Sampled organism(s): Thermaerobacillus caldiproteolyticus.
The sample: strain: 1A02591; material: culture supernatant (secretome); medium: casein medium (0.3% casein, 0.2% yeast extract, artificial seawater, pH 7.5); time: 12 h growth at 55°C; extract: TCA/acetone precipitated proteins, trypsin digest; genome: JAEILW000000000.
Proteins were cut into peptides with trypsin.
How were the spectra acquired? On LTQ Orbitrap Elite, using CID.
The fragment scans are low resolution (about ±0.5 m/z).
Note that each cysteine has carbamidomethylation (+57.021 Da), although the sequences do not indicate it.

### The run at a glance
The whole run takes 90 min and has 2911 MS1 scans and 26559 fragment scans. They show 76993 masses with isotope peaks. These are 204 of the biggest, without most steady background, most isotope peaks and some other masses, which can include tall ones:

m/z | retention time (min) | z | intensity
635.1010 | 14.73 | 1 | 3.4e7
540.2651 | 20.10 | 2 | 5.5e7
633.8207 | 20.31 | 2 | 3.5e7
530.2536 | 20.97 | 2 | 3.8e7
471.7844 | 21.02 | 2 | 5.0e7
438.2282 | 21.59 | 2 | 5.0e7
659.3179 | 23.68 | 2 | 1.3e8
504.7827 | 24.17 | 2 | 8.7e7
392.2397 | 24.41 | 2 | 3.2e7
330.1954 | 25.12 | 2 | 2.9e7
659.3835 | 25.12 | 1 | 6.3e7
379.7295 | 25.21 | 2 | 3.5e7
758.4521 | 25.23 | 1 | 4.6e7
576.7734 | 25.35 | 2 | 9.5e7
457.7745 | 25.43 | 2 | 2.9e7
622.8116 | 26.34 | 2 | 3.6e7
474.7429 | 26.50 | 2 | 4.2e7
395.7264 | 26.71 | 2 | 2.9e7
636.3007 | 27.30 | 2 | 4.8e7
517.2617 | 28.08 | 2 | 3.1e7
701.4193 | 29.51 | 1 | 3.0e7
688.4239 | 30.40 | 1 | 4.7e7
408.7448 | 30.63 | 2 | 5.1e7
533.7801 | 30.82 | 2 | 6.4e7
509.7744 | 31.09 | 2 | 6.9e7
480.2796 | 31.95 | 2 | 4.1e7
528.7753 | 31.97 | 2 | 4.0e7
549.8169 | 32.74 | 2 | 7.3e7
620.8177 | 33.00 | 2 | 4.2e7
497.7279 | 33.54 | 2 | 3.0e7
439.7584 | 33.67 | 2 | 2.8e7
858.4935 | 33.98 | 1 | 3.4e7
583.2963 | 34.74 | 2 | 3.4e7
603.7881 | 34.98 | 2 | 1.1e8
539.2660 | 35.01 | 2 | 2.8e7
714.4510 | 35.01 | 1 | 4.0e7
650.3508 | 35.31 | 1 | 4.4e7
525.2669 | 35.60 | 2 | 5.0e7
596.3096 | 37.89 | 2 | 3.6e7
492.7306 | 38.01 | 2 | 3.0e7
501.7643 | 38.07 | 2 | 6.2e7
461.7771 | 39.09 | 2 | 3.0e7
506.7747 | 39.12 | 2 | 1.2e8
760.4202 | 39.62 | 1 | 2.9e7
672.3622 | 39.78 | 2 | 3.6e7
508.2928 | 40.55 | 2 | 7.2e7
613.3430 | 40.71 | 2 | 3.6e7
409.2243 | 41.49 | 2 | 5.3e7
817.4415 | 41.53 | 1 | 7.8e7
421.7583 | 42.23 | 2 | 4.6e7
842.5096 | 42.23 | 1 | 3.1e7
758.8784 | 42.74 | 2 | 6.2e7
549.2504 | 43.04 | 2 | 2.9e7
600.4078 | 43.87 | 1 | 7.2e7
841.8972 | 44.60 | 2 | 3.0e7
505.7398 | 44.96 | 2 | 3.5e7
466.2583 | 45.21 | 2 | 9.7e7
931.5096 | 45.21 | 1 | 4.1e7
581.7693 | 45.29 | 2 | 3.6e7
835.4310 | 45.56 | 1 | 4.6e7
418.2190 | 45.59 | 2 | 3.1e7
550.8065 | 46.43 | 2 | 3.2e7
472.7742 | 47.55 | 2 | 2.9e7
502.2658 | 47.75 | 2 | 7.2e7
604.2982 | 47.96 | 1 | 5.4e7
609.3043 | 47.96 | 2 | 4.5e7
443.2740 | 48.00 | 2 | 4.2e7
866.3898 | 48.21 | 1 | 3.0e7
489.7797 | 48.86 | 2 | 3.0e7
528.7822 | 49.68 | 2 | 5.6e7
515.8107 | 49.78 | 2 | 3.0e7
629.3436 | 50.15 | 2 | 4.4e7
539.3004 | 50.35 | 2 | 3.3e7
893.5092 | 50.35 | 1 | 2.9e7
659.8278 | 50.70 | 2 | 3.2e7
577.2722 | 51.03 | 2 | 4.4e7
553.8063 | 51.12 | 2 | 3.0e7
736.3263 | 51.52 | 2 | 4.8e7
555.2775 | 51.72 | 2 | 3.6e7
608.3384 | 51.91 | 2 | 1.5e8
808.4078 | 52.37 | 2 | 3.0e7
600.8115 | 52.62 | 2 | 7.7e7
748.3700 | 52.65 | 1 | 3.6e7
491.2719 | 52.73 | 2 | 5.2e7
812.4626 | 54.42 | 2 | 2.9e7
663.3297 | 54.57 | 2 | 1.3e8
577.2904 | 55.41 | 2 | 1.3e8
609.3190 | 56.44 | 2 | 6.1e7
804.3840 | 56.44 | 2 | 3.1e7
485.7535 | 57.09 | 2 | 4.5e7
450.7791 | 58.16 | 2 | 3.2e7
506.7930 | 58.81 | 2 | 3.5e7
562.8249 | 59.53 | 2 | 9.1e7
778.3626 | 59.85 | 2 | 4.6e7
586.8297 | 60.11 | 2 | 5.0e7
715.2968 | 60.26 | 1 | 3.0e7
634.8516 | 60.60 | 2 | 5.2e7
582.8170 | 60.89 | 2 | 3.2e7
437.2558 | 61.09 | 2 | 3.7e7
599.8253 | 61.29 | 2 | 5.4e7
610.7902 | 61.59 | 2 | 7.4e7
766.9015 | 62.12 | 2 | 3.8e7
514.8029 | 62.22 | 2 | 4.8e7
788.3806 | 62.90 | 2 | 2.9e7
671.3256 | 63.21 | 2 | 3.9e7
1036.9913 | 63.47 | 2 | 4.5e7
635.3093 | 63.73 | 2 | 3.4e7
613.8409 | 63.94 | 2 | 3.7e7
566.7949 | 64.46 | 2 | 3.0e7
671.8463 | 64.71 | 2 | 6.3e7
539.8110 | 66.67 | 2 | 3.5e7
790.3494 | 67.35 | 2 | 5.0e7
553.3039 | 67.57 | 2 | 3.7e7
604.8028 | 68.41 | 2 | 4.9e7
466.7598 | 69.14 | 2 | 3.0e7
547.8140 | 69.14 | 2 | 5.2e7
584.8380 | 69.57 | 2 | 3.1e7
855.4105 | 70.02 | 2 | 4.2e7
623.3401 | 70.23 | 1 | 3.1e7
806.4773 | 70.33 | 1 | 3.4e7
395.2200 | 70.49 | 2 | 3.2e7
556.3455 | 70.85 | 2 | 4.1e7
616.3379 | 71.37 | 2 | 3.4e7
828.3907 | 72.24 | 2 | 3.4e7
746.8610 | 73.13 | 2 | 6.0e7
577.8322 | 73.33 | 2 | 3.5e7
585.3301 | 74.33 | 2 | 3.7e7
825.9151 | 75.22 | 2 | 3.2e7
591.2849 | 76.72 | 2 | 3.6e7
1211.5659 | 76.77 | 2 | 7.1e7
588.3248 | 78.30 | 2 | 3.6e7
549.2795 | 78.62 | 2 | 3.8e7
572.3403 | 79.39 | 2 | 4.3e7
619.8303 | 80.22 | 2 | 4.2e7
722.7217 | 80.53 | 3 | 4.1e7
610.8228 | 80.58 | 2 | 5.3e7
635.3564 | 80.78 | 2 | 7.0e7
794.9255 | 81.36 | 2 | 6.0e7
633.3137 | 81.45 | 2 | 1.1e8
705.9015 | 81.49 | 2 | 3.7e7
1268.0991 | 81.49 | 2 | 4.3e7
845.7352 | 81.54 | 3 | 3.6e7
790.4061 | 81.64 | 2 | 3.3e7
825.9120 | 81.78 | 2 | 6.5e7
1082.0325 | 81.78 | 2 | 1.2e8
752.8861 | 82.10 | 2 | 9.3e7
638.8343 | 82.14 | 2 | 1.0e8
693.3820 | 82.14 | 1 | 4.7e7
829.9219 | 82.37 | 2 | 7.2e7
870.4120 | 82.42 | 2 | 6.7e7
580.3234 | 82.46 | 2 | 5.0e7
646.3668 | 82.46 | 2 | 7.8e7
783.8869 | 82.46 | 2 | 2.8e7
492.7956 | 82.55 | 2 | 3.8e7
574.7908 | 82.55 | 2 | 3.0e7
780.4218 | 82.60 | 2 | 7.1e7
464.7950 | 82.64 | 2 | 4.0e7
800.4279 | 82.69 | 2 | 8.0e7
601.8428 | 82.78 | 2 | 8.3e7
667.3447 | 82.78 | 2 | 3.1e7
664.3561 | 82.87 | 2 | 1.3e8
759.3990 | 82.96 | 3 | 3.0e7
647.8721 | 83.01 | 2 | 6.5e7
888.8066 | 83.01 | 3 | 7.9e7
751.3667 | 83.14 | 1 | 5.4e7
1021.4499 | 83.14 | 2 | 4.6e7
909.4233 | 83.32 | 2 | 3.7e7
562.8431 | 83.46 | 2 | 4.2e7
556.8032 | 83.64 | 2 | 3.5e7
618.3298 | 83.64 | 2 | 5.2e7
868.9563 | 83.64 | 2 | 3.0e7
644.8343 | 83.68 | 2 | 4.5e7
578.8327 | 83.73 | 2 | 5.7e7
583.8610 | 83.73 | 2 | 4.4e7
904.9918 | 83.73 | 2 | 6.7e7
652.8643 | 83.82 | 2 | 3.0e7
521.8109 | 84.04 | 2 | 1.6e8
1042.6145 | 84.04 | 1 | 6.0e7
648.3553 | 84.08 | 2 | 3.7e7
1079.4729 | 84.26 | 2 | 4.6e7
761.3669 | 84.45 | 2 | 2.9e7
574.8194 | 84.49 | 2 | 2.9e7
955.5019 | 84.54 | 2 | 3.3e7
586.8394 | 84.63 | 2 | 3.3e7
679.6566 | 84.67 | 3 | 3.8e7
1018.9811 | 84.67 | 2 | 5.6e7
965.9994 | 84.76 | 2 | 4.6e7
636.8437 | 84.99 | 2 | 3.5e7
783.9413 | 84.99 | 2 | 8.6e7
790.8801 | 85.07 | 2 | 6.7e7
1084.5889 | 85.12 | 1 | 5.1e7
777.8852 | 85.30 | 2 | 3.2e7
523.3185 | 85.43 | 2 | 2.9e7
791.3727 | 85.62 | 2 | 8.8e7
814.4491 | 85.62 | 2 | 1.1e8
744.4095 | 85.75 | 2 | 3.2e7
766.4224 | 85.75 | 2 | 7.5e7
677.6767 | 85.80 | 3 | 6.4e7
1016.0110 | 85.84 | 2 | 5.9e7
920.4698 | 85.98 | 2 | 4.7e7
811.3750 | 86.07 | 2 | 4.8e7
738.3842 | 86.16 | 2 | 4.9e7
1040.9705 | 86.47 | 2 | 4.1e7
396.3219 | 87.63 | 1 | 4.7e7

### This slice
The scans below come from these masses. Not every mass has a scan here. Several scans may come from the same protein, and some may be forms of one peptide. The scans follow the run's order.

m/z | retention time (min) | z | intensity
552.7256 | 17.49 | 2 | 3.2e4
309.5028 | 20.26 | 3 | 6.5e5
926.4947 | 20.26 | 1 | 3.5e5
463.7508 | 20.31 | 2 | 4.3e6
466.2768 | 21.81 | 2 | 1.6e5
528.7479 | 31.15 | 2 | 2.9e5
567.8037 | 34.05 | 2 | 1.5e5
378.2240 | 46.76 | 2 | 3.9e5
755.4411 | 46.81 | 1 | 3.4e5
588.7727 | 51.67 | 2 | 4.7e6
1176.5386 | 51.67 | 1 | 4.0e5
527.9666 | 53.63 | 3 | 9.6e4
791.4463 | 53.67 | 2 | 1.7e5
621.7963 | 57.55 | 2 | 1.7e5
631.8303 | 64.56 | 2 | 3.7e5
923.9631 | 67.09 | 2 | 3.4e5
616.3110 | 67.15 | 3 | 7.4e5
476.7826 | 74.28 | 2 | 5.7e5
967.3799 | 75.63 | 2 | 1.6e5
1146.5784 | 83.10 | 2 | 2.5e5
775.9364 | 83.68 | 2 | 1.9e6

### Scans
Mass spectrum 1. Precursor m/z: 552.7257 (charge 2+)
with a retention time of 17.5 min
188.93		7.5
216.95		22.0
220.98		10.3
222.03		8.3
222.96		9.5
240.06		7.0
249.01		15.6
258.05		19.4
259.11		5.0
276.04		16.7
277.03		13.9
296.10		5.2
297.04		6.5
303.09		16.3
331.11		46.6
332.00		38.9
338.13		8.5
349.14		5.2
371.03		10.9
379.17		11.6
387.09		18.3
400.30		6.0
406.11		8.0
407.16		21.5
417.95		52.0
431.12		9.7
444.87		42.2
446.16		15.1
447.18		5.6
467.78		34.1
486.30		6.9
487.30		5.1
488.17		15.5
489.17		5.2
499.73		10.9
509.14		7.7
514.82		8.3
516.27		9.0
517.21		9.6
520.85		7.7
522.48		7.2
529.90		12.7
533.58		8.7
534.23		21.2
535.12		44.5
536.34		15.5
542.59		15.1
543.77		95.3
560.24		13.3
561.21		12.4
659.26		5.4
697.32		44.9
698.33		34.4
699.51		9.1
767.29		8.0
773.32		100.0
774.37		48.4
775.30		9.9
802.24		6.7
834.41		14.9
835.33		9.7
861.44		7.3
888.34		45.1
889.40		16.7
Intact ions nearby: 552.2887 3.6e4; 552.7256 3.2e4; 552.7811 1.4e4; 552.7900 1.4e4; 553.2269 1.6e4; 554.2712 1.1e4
Peaks accounted for: y2 +QR (303.09) | y3 +D (417.95) | y6 +PEE (773.32) | y6++ (387.09) | y7 +D (888.34) | y7++ (444.87) | y8++ +E (509.14) | b2 +SE (216.95) | b7 (802.24) | a2 (188.93) | prec-H2O++ (543.77) | y6 iso1 (774.37) | y7 iso1 (889.40)
First choice: SEDPEEDQR (prob. 0.98)
Protein: isochorismate synthase (HNR31_002822, A0A7V9Z8J2, Thermaerobacillus caldiproteolyticus)

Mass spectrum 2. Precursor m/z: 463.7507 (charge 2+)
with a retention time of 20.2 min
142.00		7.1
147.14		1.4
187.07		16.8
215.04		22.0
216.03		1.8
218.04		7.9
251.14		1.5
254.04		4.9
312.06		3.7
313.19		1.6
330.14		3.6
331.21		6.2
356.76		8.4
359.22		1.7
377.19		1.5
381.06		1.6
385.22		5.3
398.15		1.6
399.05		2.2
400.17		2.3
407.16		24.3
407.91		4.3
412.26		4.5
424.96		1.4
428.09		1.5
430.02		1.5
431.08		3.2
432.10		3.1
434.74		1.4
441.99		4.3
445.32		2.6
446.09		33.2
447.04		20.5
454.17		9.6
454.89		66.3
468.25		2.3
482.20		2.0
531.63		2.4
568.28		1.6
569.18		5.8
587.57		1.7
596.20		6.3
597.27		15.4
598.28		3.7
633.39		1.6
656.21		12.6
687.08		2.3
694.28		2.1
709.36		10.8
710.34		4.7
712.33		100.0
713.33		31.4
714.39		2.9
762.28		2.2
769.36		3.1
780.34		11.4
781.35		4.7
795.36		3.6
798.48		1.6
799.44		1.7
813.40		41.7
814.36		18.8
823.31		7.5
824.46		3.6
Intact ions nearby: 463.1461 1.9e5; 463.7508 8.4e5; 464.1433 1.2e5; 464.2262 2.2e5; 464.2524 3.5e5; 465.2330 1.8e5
Peaks accounted for: y2 +AK (218.04) | y3 +I (331.21) | y4 +H (468.25) | y5 +E (597.27) | y6 +D (712.33) | y6++ (356.76) | y7 +T (813.40) | y7++ (407.16) | b2 +IT (215.04) | b3 +D (330.14) | b5 +EH (596.20) | b6 +I (709.36) | b7 +A (780.34) | y6-H2O (694.28) | y7-H2O (795.36) | b3-H2O (312.06) | b7-H2O (762.28) | a2 (187.07) | prec-H2O++ (454.89) | y5 iso1 (598.28) | b6 iso1 (710.34) | y6 iso1 (713.33) | b7 iso1 (781.35) | y7 iso1 (814.36)
First choice: ITDEHIAK (prob. 0.99)
Protein: Ribosome-recycling factor (frr, A0A7V9Z4P4, Thermaerobacillus caldiproteolyticus)

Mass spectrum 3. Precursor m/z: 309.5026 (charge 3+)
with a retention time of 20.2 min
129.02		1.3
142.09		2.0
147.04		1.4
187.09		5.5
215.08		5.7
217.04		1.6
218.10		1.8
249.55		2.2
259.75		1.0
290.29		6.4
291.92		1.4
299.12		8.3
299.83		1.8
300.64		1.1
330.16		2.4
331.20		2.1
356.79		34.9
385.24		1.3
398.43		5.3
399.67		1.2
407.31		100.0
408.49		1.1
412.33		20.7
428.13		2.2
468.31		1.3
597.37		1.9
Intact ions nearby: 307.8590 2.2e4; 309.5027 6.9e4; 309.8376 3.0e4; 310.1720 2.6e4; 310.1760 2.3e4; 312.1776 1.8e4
Same neutral mass as scan 2, in a different charge state and at about the same time. Shared peaks include that scan's b2, b3, y4, y6++ and y7++.
Peaks accounted for: y4 (468.31) | y6++ +DE (356.79) | y7++ +T (407.31) | b2 +IT (215.08) | b3 +D (330.16) | a2 (187.09) | y5++ or b5++ (299.12)
First choice: ITDEHIAK (prob. 0.99)
Protein: Ribosome-recycling factor (frr, A0A7V9Z4P4, Thermaerobacillus caldiproteolyticus)

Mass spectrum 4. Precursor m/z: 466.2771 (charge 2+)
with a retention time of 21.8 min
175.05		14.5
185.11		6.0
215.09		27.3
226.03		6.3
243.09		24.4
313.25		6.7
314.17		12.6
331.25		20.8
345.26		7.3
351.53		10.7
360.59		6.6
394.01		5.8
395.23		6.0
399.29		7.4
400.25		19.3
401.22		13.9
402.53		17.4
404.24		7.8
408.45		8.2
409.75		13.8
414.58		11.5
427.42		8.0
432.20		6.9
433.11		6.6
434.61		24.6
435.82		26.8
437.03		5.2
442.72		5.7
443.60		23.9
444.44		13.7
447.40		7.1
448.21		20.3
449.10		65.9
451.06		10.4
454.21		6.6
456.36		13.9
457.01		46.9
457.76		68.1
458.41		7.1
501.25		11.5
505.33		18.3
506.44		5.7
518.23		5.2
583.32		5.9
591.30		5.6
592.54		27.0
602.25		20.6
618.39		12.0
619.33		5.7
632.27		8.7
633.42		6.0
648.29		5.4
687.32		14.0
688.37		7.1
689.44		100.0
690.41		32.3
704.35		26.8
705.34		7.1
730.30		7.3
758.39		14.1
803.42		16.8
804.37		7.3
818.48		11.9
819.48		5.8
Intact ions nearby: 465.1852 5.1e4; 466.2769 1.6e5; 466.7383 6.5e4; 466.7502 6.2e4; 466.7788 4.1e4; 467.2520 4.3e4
Peaks accounted for: y3 +KEK (404.24) | y4 +T (505.33) | y5 +I (618.39) | y6 +A (689.44) | y6++ (345.26) | y7 +E (818.48) | y7++ (409.75) | b2 +IE (243.09) | b3 +A (314.17) | b4 +I (427.42) | a2 (215.09) | a4 (399.29) | prec-H2O++ (457.76) | y4 iso1 (506.44) | y5 iso1 (619.33) | y6 iso1 (690.41) | y7 iso1 (819.48)
First choice: IEAITKEK (prob. 0.80); alternatively something else (prob. 0.20)
Protein: Ribosome-recycling factor (frr, A0A7V9Z4P4, Thermaerobacillus caldiproteolyticus), if the peptide is right

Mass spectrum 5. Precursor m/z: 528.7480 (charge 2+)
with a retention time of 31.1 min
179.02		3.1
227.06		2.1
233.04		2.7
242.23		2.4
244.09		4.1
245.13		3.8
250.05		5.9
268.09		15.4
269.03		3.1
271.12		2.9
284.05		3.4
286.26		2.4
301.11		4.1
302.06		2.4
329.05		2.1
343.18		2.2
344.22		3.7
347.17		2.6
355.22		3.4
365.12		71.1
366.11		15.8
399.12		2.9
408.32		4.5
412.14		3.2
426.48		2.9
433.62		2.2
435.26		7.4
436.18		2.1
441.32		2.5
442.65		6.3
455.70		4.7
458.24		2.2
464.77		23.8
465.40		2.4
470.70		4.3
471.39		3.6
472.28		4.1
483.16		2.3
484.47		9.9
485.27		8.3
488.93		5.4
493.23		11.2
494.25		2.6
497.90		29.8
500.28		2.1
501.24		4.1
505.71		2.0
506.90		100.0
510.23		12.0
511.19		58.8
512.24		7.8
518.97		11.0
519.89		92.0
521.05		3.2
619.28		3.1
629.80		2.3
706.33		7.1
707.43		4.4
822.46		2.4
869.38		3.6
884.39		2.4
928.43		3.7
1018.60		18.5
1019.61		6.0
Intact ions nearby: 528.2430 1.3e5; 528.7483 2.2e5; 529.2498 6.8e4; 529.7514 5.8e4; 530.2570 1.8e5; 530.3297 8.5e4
Peaks accounted for: no ion series assigned
First choice: no peptide assigned

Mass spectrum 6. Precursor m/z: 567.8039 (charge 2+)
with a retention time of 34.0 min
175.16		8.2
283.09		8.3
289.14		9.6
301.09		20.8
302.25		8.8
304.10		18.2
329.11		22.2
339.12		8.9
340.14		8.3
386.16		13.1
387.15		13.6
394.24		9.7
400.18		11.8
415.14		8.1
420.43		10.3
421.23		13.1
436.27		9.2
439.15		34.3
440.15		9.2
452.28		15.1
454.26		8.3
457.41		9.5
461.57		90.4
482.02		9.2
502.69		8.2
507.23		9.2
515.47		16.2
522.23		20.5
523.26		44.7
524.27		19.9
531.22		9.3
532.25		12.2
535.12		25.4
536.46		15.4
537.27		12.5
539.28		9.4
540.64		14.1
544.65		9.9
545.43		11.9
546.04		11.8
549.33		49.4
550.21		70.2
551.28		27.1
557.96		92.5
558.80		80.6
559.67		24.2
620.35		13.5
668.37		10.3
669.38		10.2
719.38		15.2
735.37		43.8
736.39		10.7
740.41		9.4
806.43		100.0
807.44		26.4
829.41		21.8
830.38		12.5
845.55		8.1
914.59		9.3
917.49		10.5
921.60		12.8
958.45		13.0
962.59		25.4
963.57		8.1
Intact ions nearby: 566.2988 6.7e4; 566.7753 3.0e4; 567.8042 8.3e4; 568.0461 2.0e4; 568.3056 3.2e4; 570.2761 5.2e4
Peaks accounted for: y6 (620.35) | y7 +D (735.37) | y8 +A (806.43) | y10 +GV (962.59) | y10++ (482.02) | b4 (329.11) | b5 +A (400.18) | b10 (917.49) | y7 iso1 (736.39) | y8 iso1 (807.44) | y10 iso1 (963.57)
First choice: ATGVADSTTLAK (prob. 0.85); alternatively something else (prob. 0.15)
Protein: Peptidoglycan hydrolase-like protein with peptidoglycan-binding domain (HNR31_001321, A0A7W0BXH3, Thermaerobacillus caldiproteolyticus)

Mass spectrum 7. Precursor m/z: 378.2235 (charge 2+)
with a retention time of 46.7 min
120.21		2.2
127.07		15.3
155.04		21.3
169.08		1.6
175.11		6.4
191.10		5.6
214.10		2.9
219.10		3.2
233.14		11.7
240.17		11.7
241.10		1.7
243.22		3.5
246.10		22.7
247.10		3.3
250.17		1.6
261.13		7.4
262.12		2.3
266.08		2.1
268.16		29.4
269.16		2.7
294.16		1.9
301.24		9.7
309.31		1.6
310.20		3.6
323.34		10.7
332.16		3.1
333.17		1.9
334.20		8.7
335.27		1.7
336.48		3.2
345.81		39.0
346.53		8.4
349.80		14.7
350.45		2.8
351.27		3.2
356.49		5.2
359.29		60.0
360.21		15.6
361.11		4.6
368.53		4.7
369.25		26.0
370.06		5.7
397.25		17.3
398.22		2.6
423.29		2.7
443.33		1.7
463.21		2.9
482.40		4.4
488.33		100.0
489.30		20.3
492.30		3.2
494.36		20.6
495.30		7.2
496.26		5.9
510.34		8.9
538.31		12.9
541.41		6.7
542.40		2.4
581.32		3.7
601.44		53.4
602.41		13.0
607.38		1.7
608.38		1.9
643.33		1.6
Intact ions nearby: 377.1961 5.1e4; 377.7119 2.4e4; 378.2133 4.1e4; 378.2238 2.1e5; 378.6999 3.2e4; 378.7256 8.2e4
Peaks accounted for: y1 +R (175.11) | y2 +A (246.10) | y3 +I (359.29) | y4 +E (488.33) | y5 +L (601.44) | y5++ (301.24) | y6++ +P (349.80) | b2 +GP (155.04) | b3 +L (268.16) | b4 +E (397.25) | b5 +I (510.34) | b6 +A (581.32) | b5-H2O (492.30) | a2 (127.07) | a3 (240.17) | y3 iso1 (360.21) | b4 iso1 (398.22) | y4 iso1 (489.30) | y5 iso1 (602.41)
First choice: GPLEIAR (prob. 0.99)
Protein: Uncharacterized protein (HNR31_000426, A0A7V9Z434, Thermaerobacillus caldiproteolyticus)

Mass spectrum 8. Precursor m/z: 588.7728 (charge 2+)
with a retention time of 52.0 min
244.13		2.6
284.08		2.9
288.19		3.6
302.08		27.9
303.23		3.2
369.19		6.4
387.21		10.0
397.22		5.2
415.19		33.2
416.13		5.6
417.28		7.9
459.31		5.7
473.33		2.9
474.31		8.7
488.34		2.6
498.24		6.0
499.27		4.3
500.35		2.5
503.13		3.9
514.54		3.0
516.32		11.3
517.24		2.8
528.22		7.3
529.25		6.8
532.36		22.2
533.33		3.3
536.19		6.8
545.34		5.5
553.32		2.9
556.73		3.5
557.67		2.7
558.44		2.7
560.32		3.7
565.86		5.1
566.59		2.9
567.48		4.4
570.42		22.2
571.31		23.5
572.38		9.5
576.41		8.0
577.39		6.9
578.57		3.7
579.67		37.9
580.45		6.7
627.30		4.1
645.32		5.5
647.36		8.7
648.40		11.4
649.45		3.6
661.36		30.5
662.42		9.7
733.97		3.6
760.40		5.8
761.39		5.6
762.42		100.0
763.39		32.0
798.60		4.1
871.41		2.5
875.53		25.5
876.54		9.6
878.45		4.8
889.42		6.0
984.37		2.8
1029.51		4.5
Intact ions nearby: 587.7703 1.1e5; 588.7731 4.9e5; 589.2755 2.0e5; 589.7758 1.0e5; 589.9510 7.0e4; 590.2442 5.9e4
Peaks accounted for: y2 +LR (288.19) | y3 +E (417.28) | y4 +D (532.36) | y5 +E (661.36) | y6 +T (762.42) | y7 +I (875.53) | b3 +N[+0.9840]GE (302.08) | b4 +I (415.19) | b5 +T (516.32) | b6 +E (645.32) | b7 +D (760.40) | b8 +E (889.42) | b3-H2O (284.08) | b4-H2O (397.22) | b5-H2O (498.24) | b6-H2O (627.30) | b8-H2O (871.41) | b9-H2O (984.37) | a4 (387.21) | prec-H2O++ (579.67) | b4 iso1 (416.13) | b5 iso1 (517.24) | y4 iso1 (533.33) | y5 iso1 (662.42) | y6 iso1 (763.39) | y7 iso1 (876.54)
First choice: N[+0.9840]GEITEDELR (prob. 0.98)
Protein: Ribosome-recycling factor (frr, A0A7V9Z4P4, Thermaerobacillus caldiproteolyticus)

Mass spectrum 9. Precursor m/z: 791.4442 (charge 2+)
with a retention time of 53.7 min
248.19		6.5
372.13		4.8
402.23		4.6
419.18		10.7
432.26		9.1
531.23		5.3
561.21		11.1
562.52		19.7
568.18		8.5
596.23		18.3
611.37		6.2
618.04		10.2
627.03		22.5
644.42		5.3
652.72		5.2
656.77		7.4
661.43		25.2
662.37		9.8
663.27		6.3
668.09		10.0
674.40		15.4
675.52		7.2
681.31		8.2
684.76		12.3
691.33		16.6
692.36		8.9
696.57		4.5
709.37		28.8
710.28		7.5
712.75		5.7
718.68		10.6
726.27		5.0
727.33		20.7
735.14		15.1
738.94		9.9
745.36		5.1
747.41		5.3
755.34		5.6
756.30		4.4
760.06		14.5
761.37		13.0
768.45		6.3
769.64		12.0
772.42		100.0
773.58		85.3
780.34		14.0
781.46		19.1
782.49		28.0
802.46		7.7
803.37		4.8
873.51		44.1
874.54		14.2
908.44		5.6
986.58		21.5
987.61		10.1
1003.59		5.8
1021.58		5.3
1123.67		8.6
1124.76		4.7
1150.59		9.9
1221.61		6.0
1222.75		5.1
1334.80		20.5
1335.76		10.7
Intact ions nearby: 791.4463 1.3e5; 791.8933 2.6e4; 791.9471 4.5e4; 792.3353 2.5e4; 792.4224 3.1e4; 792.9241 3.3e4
Against scan 2, the neutral mass is about 655.39 Da heavier. Recurring here: that scan's b5, b6 and b7. Moved by the same mass, divided by the ion's charge: that scan's y2 to 873.51 (y8 here), y3 to 986.58 (y9 here), y4 to 1123.67 (y10 here), y7++ to 735.14 (y13++ here).
Peaks accounted for: y2 +TK (248.19) | y4 +AI (432.26) | y5 +E (561.21) | y6 +I (674.40) | y7 +K (802.46) | y8 +A (873.51) | y9 +I (986.58) | y10 +H (1123.67) | y10++ (562.52) | y11++ +E (627.03) | y13++ +TD (735.14) | b5 (596.23) | b6 +I (709.37) | b7 +A (780.34) | b8 +K (908.44) | b9 +I (1021.58) | b10 +E (1150.59) | b11 +A (1221.61) | b11++ (611.37) | b12 +I (1334.80) | b12++ (668.09) | b6-H2O (691.33) | b9-H2O (1003.59) | a5 (568.18) | a6 (681.31) | prec-H2O++ (782.49) | y6 iso1 (675.52) | b6-H2O iso1 (692.36) | b6 iso1 (710.28) | y7 iso1 (803.37) | y8 iso1 (874.54) | y9 iso1 (987.61) | y10 iso1 (1124.76) | b11 iso1 (1222.75) | b12 iso1 (1335.76)
First choice: ITDEHIAKIEAITK (prob. 0.99)
Protein: Ribosome-recycling factor (frr, A0A7V9Z4P4, Thermaerobacillus caldiproteolyticus)

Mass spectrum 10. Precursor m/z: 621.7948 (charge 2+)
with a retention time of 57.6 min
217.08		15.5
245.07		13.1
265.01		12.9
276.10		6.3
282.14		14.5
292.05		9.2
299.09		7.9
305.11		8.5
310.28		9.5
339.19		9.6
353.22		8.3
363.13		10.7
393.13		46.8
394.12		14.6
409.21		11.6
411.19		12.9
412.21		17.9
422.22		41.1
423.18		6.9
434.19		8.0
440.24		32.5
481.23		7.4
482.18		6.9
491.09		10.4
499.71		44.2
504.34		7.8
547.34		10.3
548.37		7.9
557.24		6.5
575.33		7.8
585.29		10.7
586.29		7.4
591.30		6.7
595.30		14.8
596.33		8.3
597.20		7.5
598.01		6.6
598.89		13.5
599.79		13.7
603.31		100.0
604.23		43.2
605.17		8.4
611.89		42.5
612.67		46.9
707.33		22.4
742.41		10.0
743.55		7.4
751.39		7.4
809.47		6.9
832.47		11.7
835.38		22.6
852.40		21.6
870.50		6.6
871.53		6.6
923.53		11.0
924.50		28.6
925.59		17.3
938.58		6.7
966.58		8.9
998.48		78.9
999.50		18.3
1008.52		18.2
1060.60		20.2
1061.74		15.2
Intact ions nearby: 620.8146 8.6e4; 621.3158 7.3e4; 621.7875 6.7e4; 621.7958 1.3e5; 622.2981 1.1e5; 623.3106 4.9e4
Peaks accounted for: y3 +TGK (305.11) | y4 +E (434.19) | y5 +L (547.34) | y6 +C (707.33) | y7 +Q (835.38) | y8 +Y (998.48) | y8++ (499.71) | b2 +MI (245.07) | b6 (809.47) | b7 +E (938.58) | a2 (217.08) | prec-H2O++ (612.67) | y8 iso1 (999.50)
First choice: MIYQCLETGK (prob. 0.85); alternatively something else (prob. 0.15)
Protein: DNA-binding LacI/PurR family transcriptional regulator (HNR31_001473, A0A7V9Z610, Thermaerobacillus caldiproteolyticus)

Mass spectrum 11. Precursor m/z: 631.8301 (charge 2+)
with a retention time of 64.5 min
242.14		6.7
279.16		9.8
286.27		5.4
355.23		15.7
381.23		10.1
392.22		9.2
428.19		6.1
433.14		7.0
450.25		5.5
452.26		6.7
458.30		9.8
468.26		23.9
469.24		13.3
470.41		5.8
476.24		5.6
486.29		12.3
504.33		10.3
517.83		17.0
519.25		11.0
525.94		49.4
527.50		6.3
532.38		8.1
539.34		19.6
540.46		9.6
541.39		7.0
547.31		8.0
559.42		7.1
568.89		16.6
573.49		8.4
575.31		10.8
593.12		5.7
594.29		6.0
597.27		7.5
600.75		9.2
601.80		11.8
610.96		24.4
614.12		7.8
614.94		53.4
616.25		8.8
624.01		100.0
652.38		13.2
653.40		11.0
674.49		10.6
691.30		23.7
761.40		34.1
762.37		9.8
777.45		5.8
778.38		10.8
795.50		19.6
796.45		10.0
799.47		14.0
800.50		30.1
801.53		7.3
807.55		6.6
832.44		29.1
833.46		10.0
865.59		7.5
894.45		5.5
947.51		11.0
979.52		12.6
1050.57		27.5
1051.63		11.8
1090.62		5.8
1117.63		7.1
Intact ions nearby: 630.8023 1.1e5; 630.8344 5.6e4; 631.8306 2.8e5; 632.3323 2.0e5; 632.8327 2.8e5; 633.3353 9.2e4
Peaks accounted for: y3 +PHK (381.23) | y4 +S (468.26) | y5 +A (539.34) | y6 +L (652.38) | y7 +F (799.47) | b8 (795.50) | b10 +SP (979.52) | y4-H2O (450.25) | y10-NH3 (1117.63) | b6-NH3 (594.29) | b8-H2O (777.45) | b8 iso1 (796.45)
First choice: AGTSFFLASPHK (prob. 0.90)
Protein: isochorismate synthase (HNR31_002822, A0A7V9Z8J2, Thermaerobacillus caldiproteolyticus)

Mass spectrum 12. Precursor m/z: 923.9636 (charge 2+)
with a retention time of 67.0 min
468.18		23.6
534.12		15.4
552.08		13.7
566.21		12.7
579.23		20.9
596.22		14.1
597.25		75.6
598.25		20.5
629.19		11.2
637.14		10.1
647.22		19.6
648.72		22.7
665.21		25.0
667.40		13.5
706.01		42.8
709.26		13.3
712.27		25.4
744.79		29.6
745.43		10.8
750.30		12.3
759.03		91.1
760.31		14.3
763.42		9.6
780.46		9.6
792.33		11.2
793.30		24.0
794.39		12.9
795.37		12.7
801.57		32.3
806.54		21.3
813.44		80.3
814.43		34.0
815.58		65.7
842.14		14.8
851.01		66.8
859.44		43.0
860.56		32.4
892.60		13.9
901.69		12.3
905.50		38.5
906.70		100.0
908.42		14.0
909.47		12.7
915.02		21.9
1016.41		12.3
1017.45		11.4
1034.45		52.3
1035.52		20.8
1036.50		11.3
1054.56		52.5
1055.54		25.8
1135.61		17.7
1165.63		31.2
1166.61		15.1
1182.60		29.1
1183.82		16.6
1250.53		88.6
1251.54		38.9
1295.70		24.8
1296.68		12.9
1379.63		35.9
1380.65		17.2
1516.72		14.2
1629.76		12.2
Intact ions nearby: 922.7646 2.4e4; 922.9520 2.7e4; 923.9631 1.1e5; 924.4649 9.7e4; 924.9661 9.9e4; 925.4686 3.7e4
Compared with scan 2, the neutral mass is about 920.43 Da heavier. Recurring here: that scan's y4, y5, y6 and y7. Moved by the same mass: scan 2's b2 to 1135.61 (b10 here), b3 to 1250.53 (b11 here), b5 to 1516.72 (b13 here), b6 to 1629.76 (b14 here).
Peaks accounted for: y4 (468.18) | y5 +E (597.25) | y6 +D (712.27) | y7 +T (813.44) | y9 +KI (1054.56) | y10 +Q (1182.60) | y11 +I (1295.70) | y12++ +D (706.01) | y13++ +D (763.42) | b5 (552.08) | b6 +I (665.21) | b7 +Q (793.30) | b9 +KI (1034.45) | b10 +T (1135.61) | b11 +D (1250.53) | b12 +E (1379.63) | b13 +H (1516.72) | b13++ (759.03) | b14 +I (1629.76) | b14++ (815.58) | b15++ +A (851.01) | y5-H2O (579.23) | y8-H2O (908.42) | b5-H2O (534.12) | b6-H2O (647.22) | b9-H2O (1016.41) | prec-H2O++ (915.02) | y5 iso1 (598.25) | b7 iso1 (794.39) | y7 iso1 (814.43) | b9 iso1 (1035.52) | y9 iso1 (1055.54) | b11 iso1 (1251.54) | y11 iso1 (1296.68) | b12 iso1 (1380.65)
First choice: GYTDDIQKITDEHIAK (prob. 0.99)
Protein: Ribosome-recycling factor (frr, A0A7V9Z4P4, Thermaerobacillus caldiproteolyticus)

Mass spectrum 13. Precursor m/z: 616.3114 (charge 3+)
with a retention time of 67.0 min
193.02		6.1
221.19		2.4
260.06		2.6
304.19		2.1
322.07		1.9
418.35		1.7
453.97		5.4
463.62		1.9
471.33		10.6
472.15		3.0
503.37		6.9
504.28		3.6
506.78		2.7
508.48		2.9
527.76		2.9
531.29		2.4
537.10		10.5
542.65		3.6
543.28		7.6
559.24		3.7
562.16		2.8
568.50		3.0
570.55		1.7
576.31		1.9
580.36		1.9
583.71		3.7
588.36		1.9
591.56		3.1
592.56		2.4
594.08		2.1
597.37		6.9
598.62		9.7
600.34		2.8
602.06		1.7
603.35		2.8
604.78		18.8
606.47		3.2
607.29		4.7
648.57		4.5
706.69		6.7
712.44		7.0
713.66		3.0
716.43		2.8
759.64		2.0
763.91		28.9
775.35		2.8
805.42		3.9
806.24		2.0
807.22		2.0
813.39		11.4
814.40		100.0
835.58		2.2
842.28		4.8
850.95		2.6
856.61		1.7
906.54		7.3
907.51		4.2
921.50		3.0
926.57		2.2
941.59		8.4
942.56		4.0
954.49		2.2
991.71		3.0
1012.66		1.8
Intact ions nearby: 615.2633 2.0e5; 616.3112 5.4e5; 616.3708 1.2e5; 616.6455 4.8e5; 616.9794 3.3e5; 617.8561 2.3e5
Same neutral mass as scan 12, at another charge and at about the same time. The peaks in common include that scan's b15++, y5, y6 and y7.
Peaks accounted for: y5 (597.37) | y6 +D (712.44) | y7 +T (813.39) | y8 +I (926.57) | y11++ +IQK (648.57) | y12+++ +D (471.33) | y14++ +TD (814.40) | b2 +GY (221.19) | b8 (921.50) | b10++ +IT (568.50) | b15++ (850.95) | y14-H2O+++ (537.10) | b7-H2O (775.35)
First choice: GYTDDIQKITDEHIAK (prob. 0.99)
Protein: Ribosome-recycling factor (frr, A0A7V9Z4P4, Thermaerobacillus caldiproteolyticus)

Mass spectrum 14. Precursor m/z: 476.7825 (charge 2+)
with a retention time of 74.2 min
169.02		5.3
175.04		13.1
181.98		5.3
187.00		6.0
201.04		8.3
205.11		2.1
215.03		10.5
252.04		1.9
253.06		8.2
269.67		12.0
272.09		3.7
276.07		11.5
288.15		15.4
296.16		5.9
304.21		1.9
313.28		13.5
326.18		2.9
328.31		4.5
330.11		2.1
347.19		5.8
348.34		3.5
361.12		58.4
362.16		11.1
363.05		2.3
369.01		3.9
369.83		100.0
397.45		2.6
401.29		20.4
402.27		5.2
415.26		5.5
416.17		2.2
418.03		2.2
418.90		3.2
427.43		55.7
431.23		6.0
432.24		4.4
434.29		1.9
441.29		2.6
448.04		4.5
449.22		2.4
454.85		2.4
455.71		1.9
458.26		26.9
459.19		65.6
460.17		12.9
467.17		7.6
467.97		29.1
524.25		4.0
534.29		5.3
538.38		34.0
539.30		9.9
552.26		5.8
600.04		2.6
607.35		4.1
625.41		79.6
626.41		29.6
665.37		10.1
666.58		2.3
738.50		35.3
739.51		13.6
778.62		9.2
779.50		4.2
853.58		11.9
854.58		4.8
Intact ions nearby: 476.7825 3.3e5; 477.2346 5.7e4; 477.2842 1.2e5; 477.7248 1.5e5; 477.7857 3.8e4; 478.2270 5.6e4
Peaks accounted for: y1 +R (175.04) | y2 +L (288.15) | y3 +L (401.29) | y4 +H (538.38) | y4++ (269.67) | y5 +S (625.41) | y5++ (313.28) | y6 +I (738.50) | y6++ (369.83) | y7 +D (853.58) | y7++ (427.43) | b2 +VD (215.03) | b3 +I (328.31) | b4 +S (415.26) | b5 +H (552.26) | b6 +L (665.37) | y5-H2O (607.35) | b5-H2O (534.29) | prec-H2O++ (467.97) | y3 iso1 (402.27) | b4 iso1 (416.17) | y4 iso1 (539.30) | y5 iso1 (626.41) | y6 iso1 (739.51) | y7 iso1 (854.58)
First choice: VDISHLLR (prob. 0.99)
Protein: isochorismate synthase (HNR31_002822, A0A7V9Z8J2, Thermaerobacillus caldiproteolyticus)

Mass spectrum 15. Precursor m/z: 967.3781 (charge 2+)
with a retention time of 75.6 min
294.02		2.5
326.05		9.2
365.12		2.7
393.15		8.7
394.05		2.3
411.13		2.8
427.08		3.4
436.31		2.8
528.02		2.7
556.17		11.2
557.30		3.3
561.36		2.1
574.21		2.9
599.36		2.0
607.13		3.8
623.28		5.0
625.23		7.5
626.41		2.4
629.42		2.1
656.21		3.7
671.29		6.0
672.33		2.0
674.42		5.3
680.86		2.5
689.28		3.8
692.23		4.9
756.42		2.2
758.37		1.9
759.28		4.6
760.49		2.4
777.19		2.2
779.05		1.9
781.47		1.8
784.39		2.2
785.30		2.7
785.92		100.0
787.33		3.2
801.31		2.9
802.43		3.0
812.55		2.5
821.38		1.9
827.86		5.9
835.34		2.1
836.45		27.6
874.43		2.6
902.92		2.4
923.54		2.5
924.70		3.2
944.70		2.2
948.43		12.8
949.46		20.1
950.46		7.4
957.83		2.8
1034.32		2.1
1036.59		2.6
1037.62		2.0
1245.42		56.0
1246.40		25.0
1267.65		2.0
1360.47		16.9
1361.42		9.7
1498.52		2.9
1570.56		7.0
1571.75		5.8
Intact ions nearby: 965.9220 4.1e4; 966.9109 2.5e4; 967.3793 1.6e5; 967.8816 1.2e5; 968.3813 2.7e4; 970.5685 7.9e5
Peaks accounted for: y3 +TCR (436.31) | y4 +Y (599.36) | y5 +C (759.28) | y6 +D (874.43) | y7 +C (1034.32) | y9 +PN (1245.42) | y9++ (623.28) | y10 +D (1360.47) | y10++ (680.86) | y12 +PL (1570.56) | y12++ (785.92) | y13++ +T (836.45) | b5 (574.21) | b6 +D (689.28) | b12 (1498.52) | b5-H2O (556.17) | b6-H2O (671.29) | a7 (758.37) | b5-H2O iso1 (557.30) | b6-H2O iso1 (672.33) | y9 iso1 (1246.40) | y10 iso1 (1361.42) | y12 iso1 (1571.75)
First choice: DFTPLDPNCDCYTCR (prob. 0.99)
Protein: Queuine tRNA-ribosyltransferase (tgt, A0A7W0BYN2, Thermaerobacillus caldiproteolyticus)

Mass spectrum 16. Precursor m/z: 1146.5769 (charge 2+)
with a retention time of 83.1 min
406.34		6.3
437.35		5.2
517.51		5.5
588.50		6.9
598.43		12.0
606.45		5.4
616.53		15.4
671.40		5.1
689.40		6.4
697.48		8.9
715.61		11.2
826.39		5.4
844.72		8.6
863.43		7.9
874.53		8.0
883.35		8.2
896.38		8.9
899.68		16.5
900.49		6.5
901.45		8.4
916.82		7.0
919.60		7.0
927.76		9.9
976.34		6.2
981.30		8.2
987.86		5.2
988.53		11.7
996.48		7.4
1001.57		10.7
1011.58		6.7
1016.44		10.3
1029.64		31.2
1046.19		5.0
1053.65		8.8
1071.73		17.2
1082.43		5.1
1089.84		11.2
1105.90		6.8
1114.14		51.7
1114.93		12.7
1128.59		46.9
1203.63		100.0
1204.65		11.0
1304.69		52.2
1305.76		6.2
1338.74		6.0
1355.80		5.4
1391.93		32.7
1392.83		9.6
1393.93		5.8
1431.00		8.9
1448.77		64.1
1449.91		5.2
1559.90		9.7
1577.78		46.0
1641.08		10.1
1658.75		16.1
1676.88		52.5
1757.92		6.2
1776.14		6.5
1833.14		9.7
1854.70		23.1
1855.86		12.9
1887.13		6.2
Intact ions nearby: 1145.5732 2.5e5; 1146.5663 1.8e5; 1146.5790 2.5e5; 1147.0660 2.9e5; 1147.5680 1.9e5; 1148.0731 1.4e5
Peaks accounted for: y4 (406.34) | y6 +AE (606.45) | y11 (1203.63) | y12 +T (1304.69) | y13 +S (1391.93) | y14 +G (1448.77) | y15 +E (1577.78) | y16 +V (1676.88) | y18 +GV (1833.14) | y20++ +GA (981.30) | y21++ +A (1016.44) | b7 (616.53) | b8 +V (715.61) | b9 +E (844.72) | b10 +G (901.45) | b11 +S (988.53) | b7-H2O (598.43) | b8-H2O (697.48) | b9-H2O (826.39) | b12-H2O (1071.73) | b12 or y22++ (1089.84) | y11 iso1 (1204.65) | y12 iso1 (1305.76) | y13 iso1 (1392.83) | y14 iso1 (1449.91)
First choice: LFAGAGVVEGSTPEEELAETSAK (prob. 0.90)
Protein: isochorismate synthase (HNR31_002822, A0A7V9Z8J2, Thermaerobacillus caldiproteolyticus)

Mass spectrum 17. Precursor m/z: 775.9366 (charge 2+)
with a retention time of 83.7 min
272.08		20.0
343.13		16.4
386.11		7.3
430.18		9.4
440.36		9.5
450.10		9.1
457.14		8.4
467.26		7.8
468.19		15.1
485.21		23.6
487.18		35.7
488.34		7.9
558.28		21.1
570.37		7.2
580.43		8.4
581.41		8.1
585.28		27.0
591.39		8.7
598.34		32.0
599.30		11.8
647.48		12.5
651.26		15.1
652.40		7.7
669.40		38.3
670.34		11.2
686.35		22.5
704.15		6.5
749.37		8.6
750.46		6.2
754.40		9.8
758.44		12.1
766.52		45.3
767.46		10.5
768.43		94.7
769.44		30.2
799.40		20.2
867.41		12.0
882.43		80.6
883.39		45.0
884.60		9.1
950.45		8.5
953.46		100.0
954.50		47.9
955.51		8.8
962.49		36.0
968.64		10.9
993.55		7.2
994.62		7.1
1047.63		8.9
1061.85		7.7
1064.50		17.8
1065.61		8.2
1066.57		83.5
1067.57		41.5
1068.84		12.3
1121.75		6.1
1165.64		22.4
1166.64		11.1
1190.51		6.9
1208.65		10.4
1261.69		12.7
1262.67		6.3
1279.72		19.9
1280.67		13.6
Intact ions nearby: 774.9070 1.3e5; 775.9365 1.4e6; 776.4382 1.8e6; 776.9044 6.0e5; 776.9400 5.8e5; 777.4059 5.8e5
Peaks accounted for: y2 +PR (272.08) | y3 +A (343.13) | y4 +S (430.18) | y5 +G (487.18) | y6 +A (558.28) | y8 +PL (768.43) | y9 +N (882.43) | y10 +A (953.46) | y11 +I (1066.57) | y12 +V (1165.64) | y13++ +Q (647.48) | y14++ +L (704.15) | b4 (386.11) | b5 +V (485.21) | b6 +I (598.34) | b7 +A (669.40) | b10 +NPL (993.55) | b11 +A (1064.50) | b12 +G (1121.75) | b13 +S (1208.65) | b14 +A (1279.72) | b5-H2O (467.26) | b5-NH3 (468.19) | b6-H2O (580.43) | b7-H2O (651.26) | b11-NH3 (1047.63) | b13-H2O (1190.51) | b14-H2O (1261.69) | a5 (457.14) | a6 (570.37) | y5 iso1 (488.34) | b6 iso1 (599.30) | b7 iso1 (670.34) | y8 iso1 (769.44) | y9 iso1 (883.39) | y10 iso1 (954.50) | b11 iso1 (1065.61) | y11 iso1 (1067.57) | y12 iso1 (1166.64) | b14 iso1 (1280.67)
First choice: SGLQVIANPLAGSAPR (prob. 0.99)
Protein: isochorismate synthase (HNR31_002822, A0A7V9Z8J2, Thermaerobacillus caldiproteolyticus)

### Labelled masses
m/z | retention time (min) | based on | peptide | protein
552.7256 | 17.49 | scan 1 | SEDPEEDQR | isochorismate synthase (A0A7V9Z8J2)
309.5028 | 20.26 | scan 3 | ITDEHIAK | frr
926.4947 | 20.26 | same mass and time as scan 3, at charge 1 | ITDEHIAK | frr
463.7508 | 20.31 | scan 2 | ITDEHIAK | frr
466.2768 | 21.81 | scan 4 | IEAITKEK (uncertain) | frr, if the peptide is right
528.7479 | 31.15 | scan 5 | unknown | -
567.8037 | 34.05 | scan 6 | ATGVADSTTLAK | Peptidoglycan hydrolase-like protein with peptidoglycan-binding domain (A0A7W0BXH3)
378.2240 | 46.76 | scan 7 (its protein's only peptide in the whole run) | GPLEIAR | Uncharacterized protein (A0A7V9Z434) (rests on one peptide)
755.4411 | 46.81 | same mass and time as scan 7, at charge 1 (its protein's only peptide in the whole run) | GPLEIAR | Uncharacterized protein (A0A7V9Z434) (rests on one peptide)
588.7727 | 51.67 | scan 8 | N[+0.9840]GEITEDELR | frr
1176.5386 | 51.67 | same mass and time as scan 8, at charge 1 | N[+0.9840]GEITEDELR | frr
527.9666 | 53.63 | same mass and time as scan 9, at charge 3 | ITDEHIAKIEAITK | frr
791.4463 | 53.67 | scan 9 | ITDEHIAKIEAITK | frr
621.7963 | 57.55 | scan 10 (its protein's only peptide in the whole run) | MIYQCLETGK | DNA-binding LacI/PurR family transcriptional regulator (A0A7V9Z610) (rests on one peptide)
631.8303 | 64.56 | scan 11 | AGTSFFLASPHK | isochorismate synthase (A0A7V9Z8J2)
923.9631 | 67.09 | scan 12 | GYTDDIQKITDEHIAK | frr
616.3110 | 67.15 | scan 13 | GYTDDIQKITDEHIAK | frr
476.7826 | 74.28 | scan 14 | VDISHLLR | isochorismate synthase (A0A7V9Z8J2)
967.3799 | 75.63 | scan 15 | DFTPLDPNCDCYTCR | tgt
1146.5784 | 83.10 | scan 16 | LFAGAGVVEGSTPEEELAETSAK | isochorismate synthase (A0A7V9Z8J2)
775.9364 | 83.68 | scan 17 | SGLQVIANPLAGSAPR | isochorismate synthase (A0A7V9Z8J2)

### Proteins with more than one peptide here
- Scans 1, 11, 14, 16 and 17: 5 peptides of isochorismate synthase (HNR31_002822, A0A7V9Z8J2, Thermaerobacillus caldiproteolyticus). These scans cover residues 21-32, 164-171, 215-239 and 371-393 of its 409 residues.
- Scans 2, 3, 8, 9, 12 and 13: 4 peptides of Ribosome-recycling factor (frr, A0A7V9Z4P4, Thermaerobacillus caldiproteolyticus). These scans cover residues 145-176 of its 185 residues. Scan 4 may belong here too.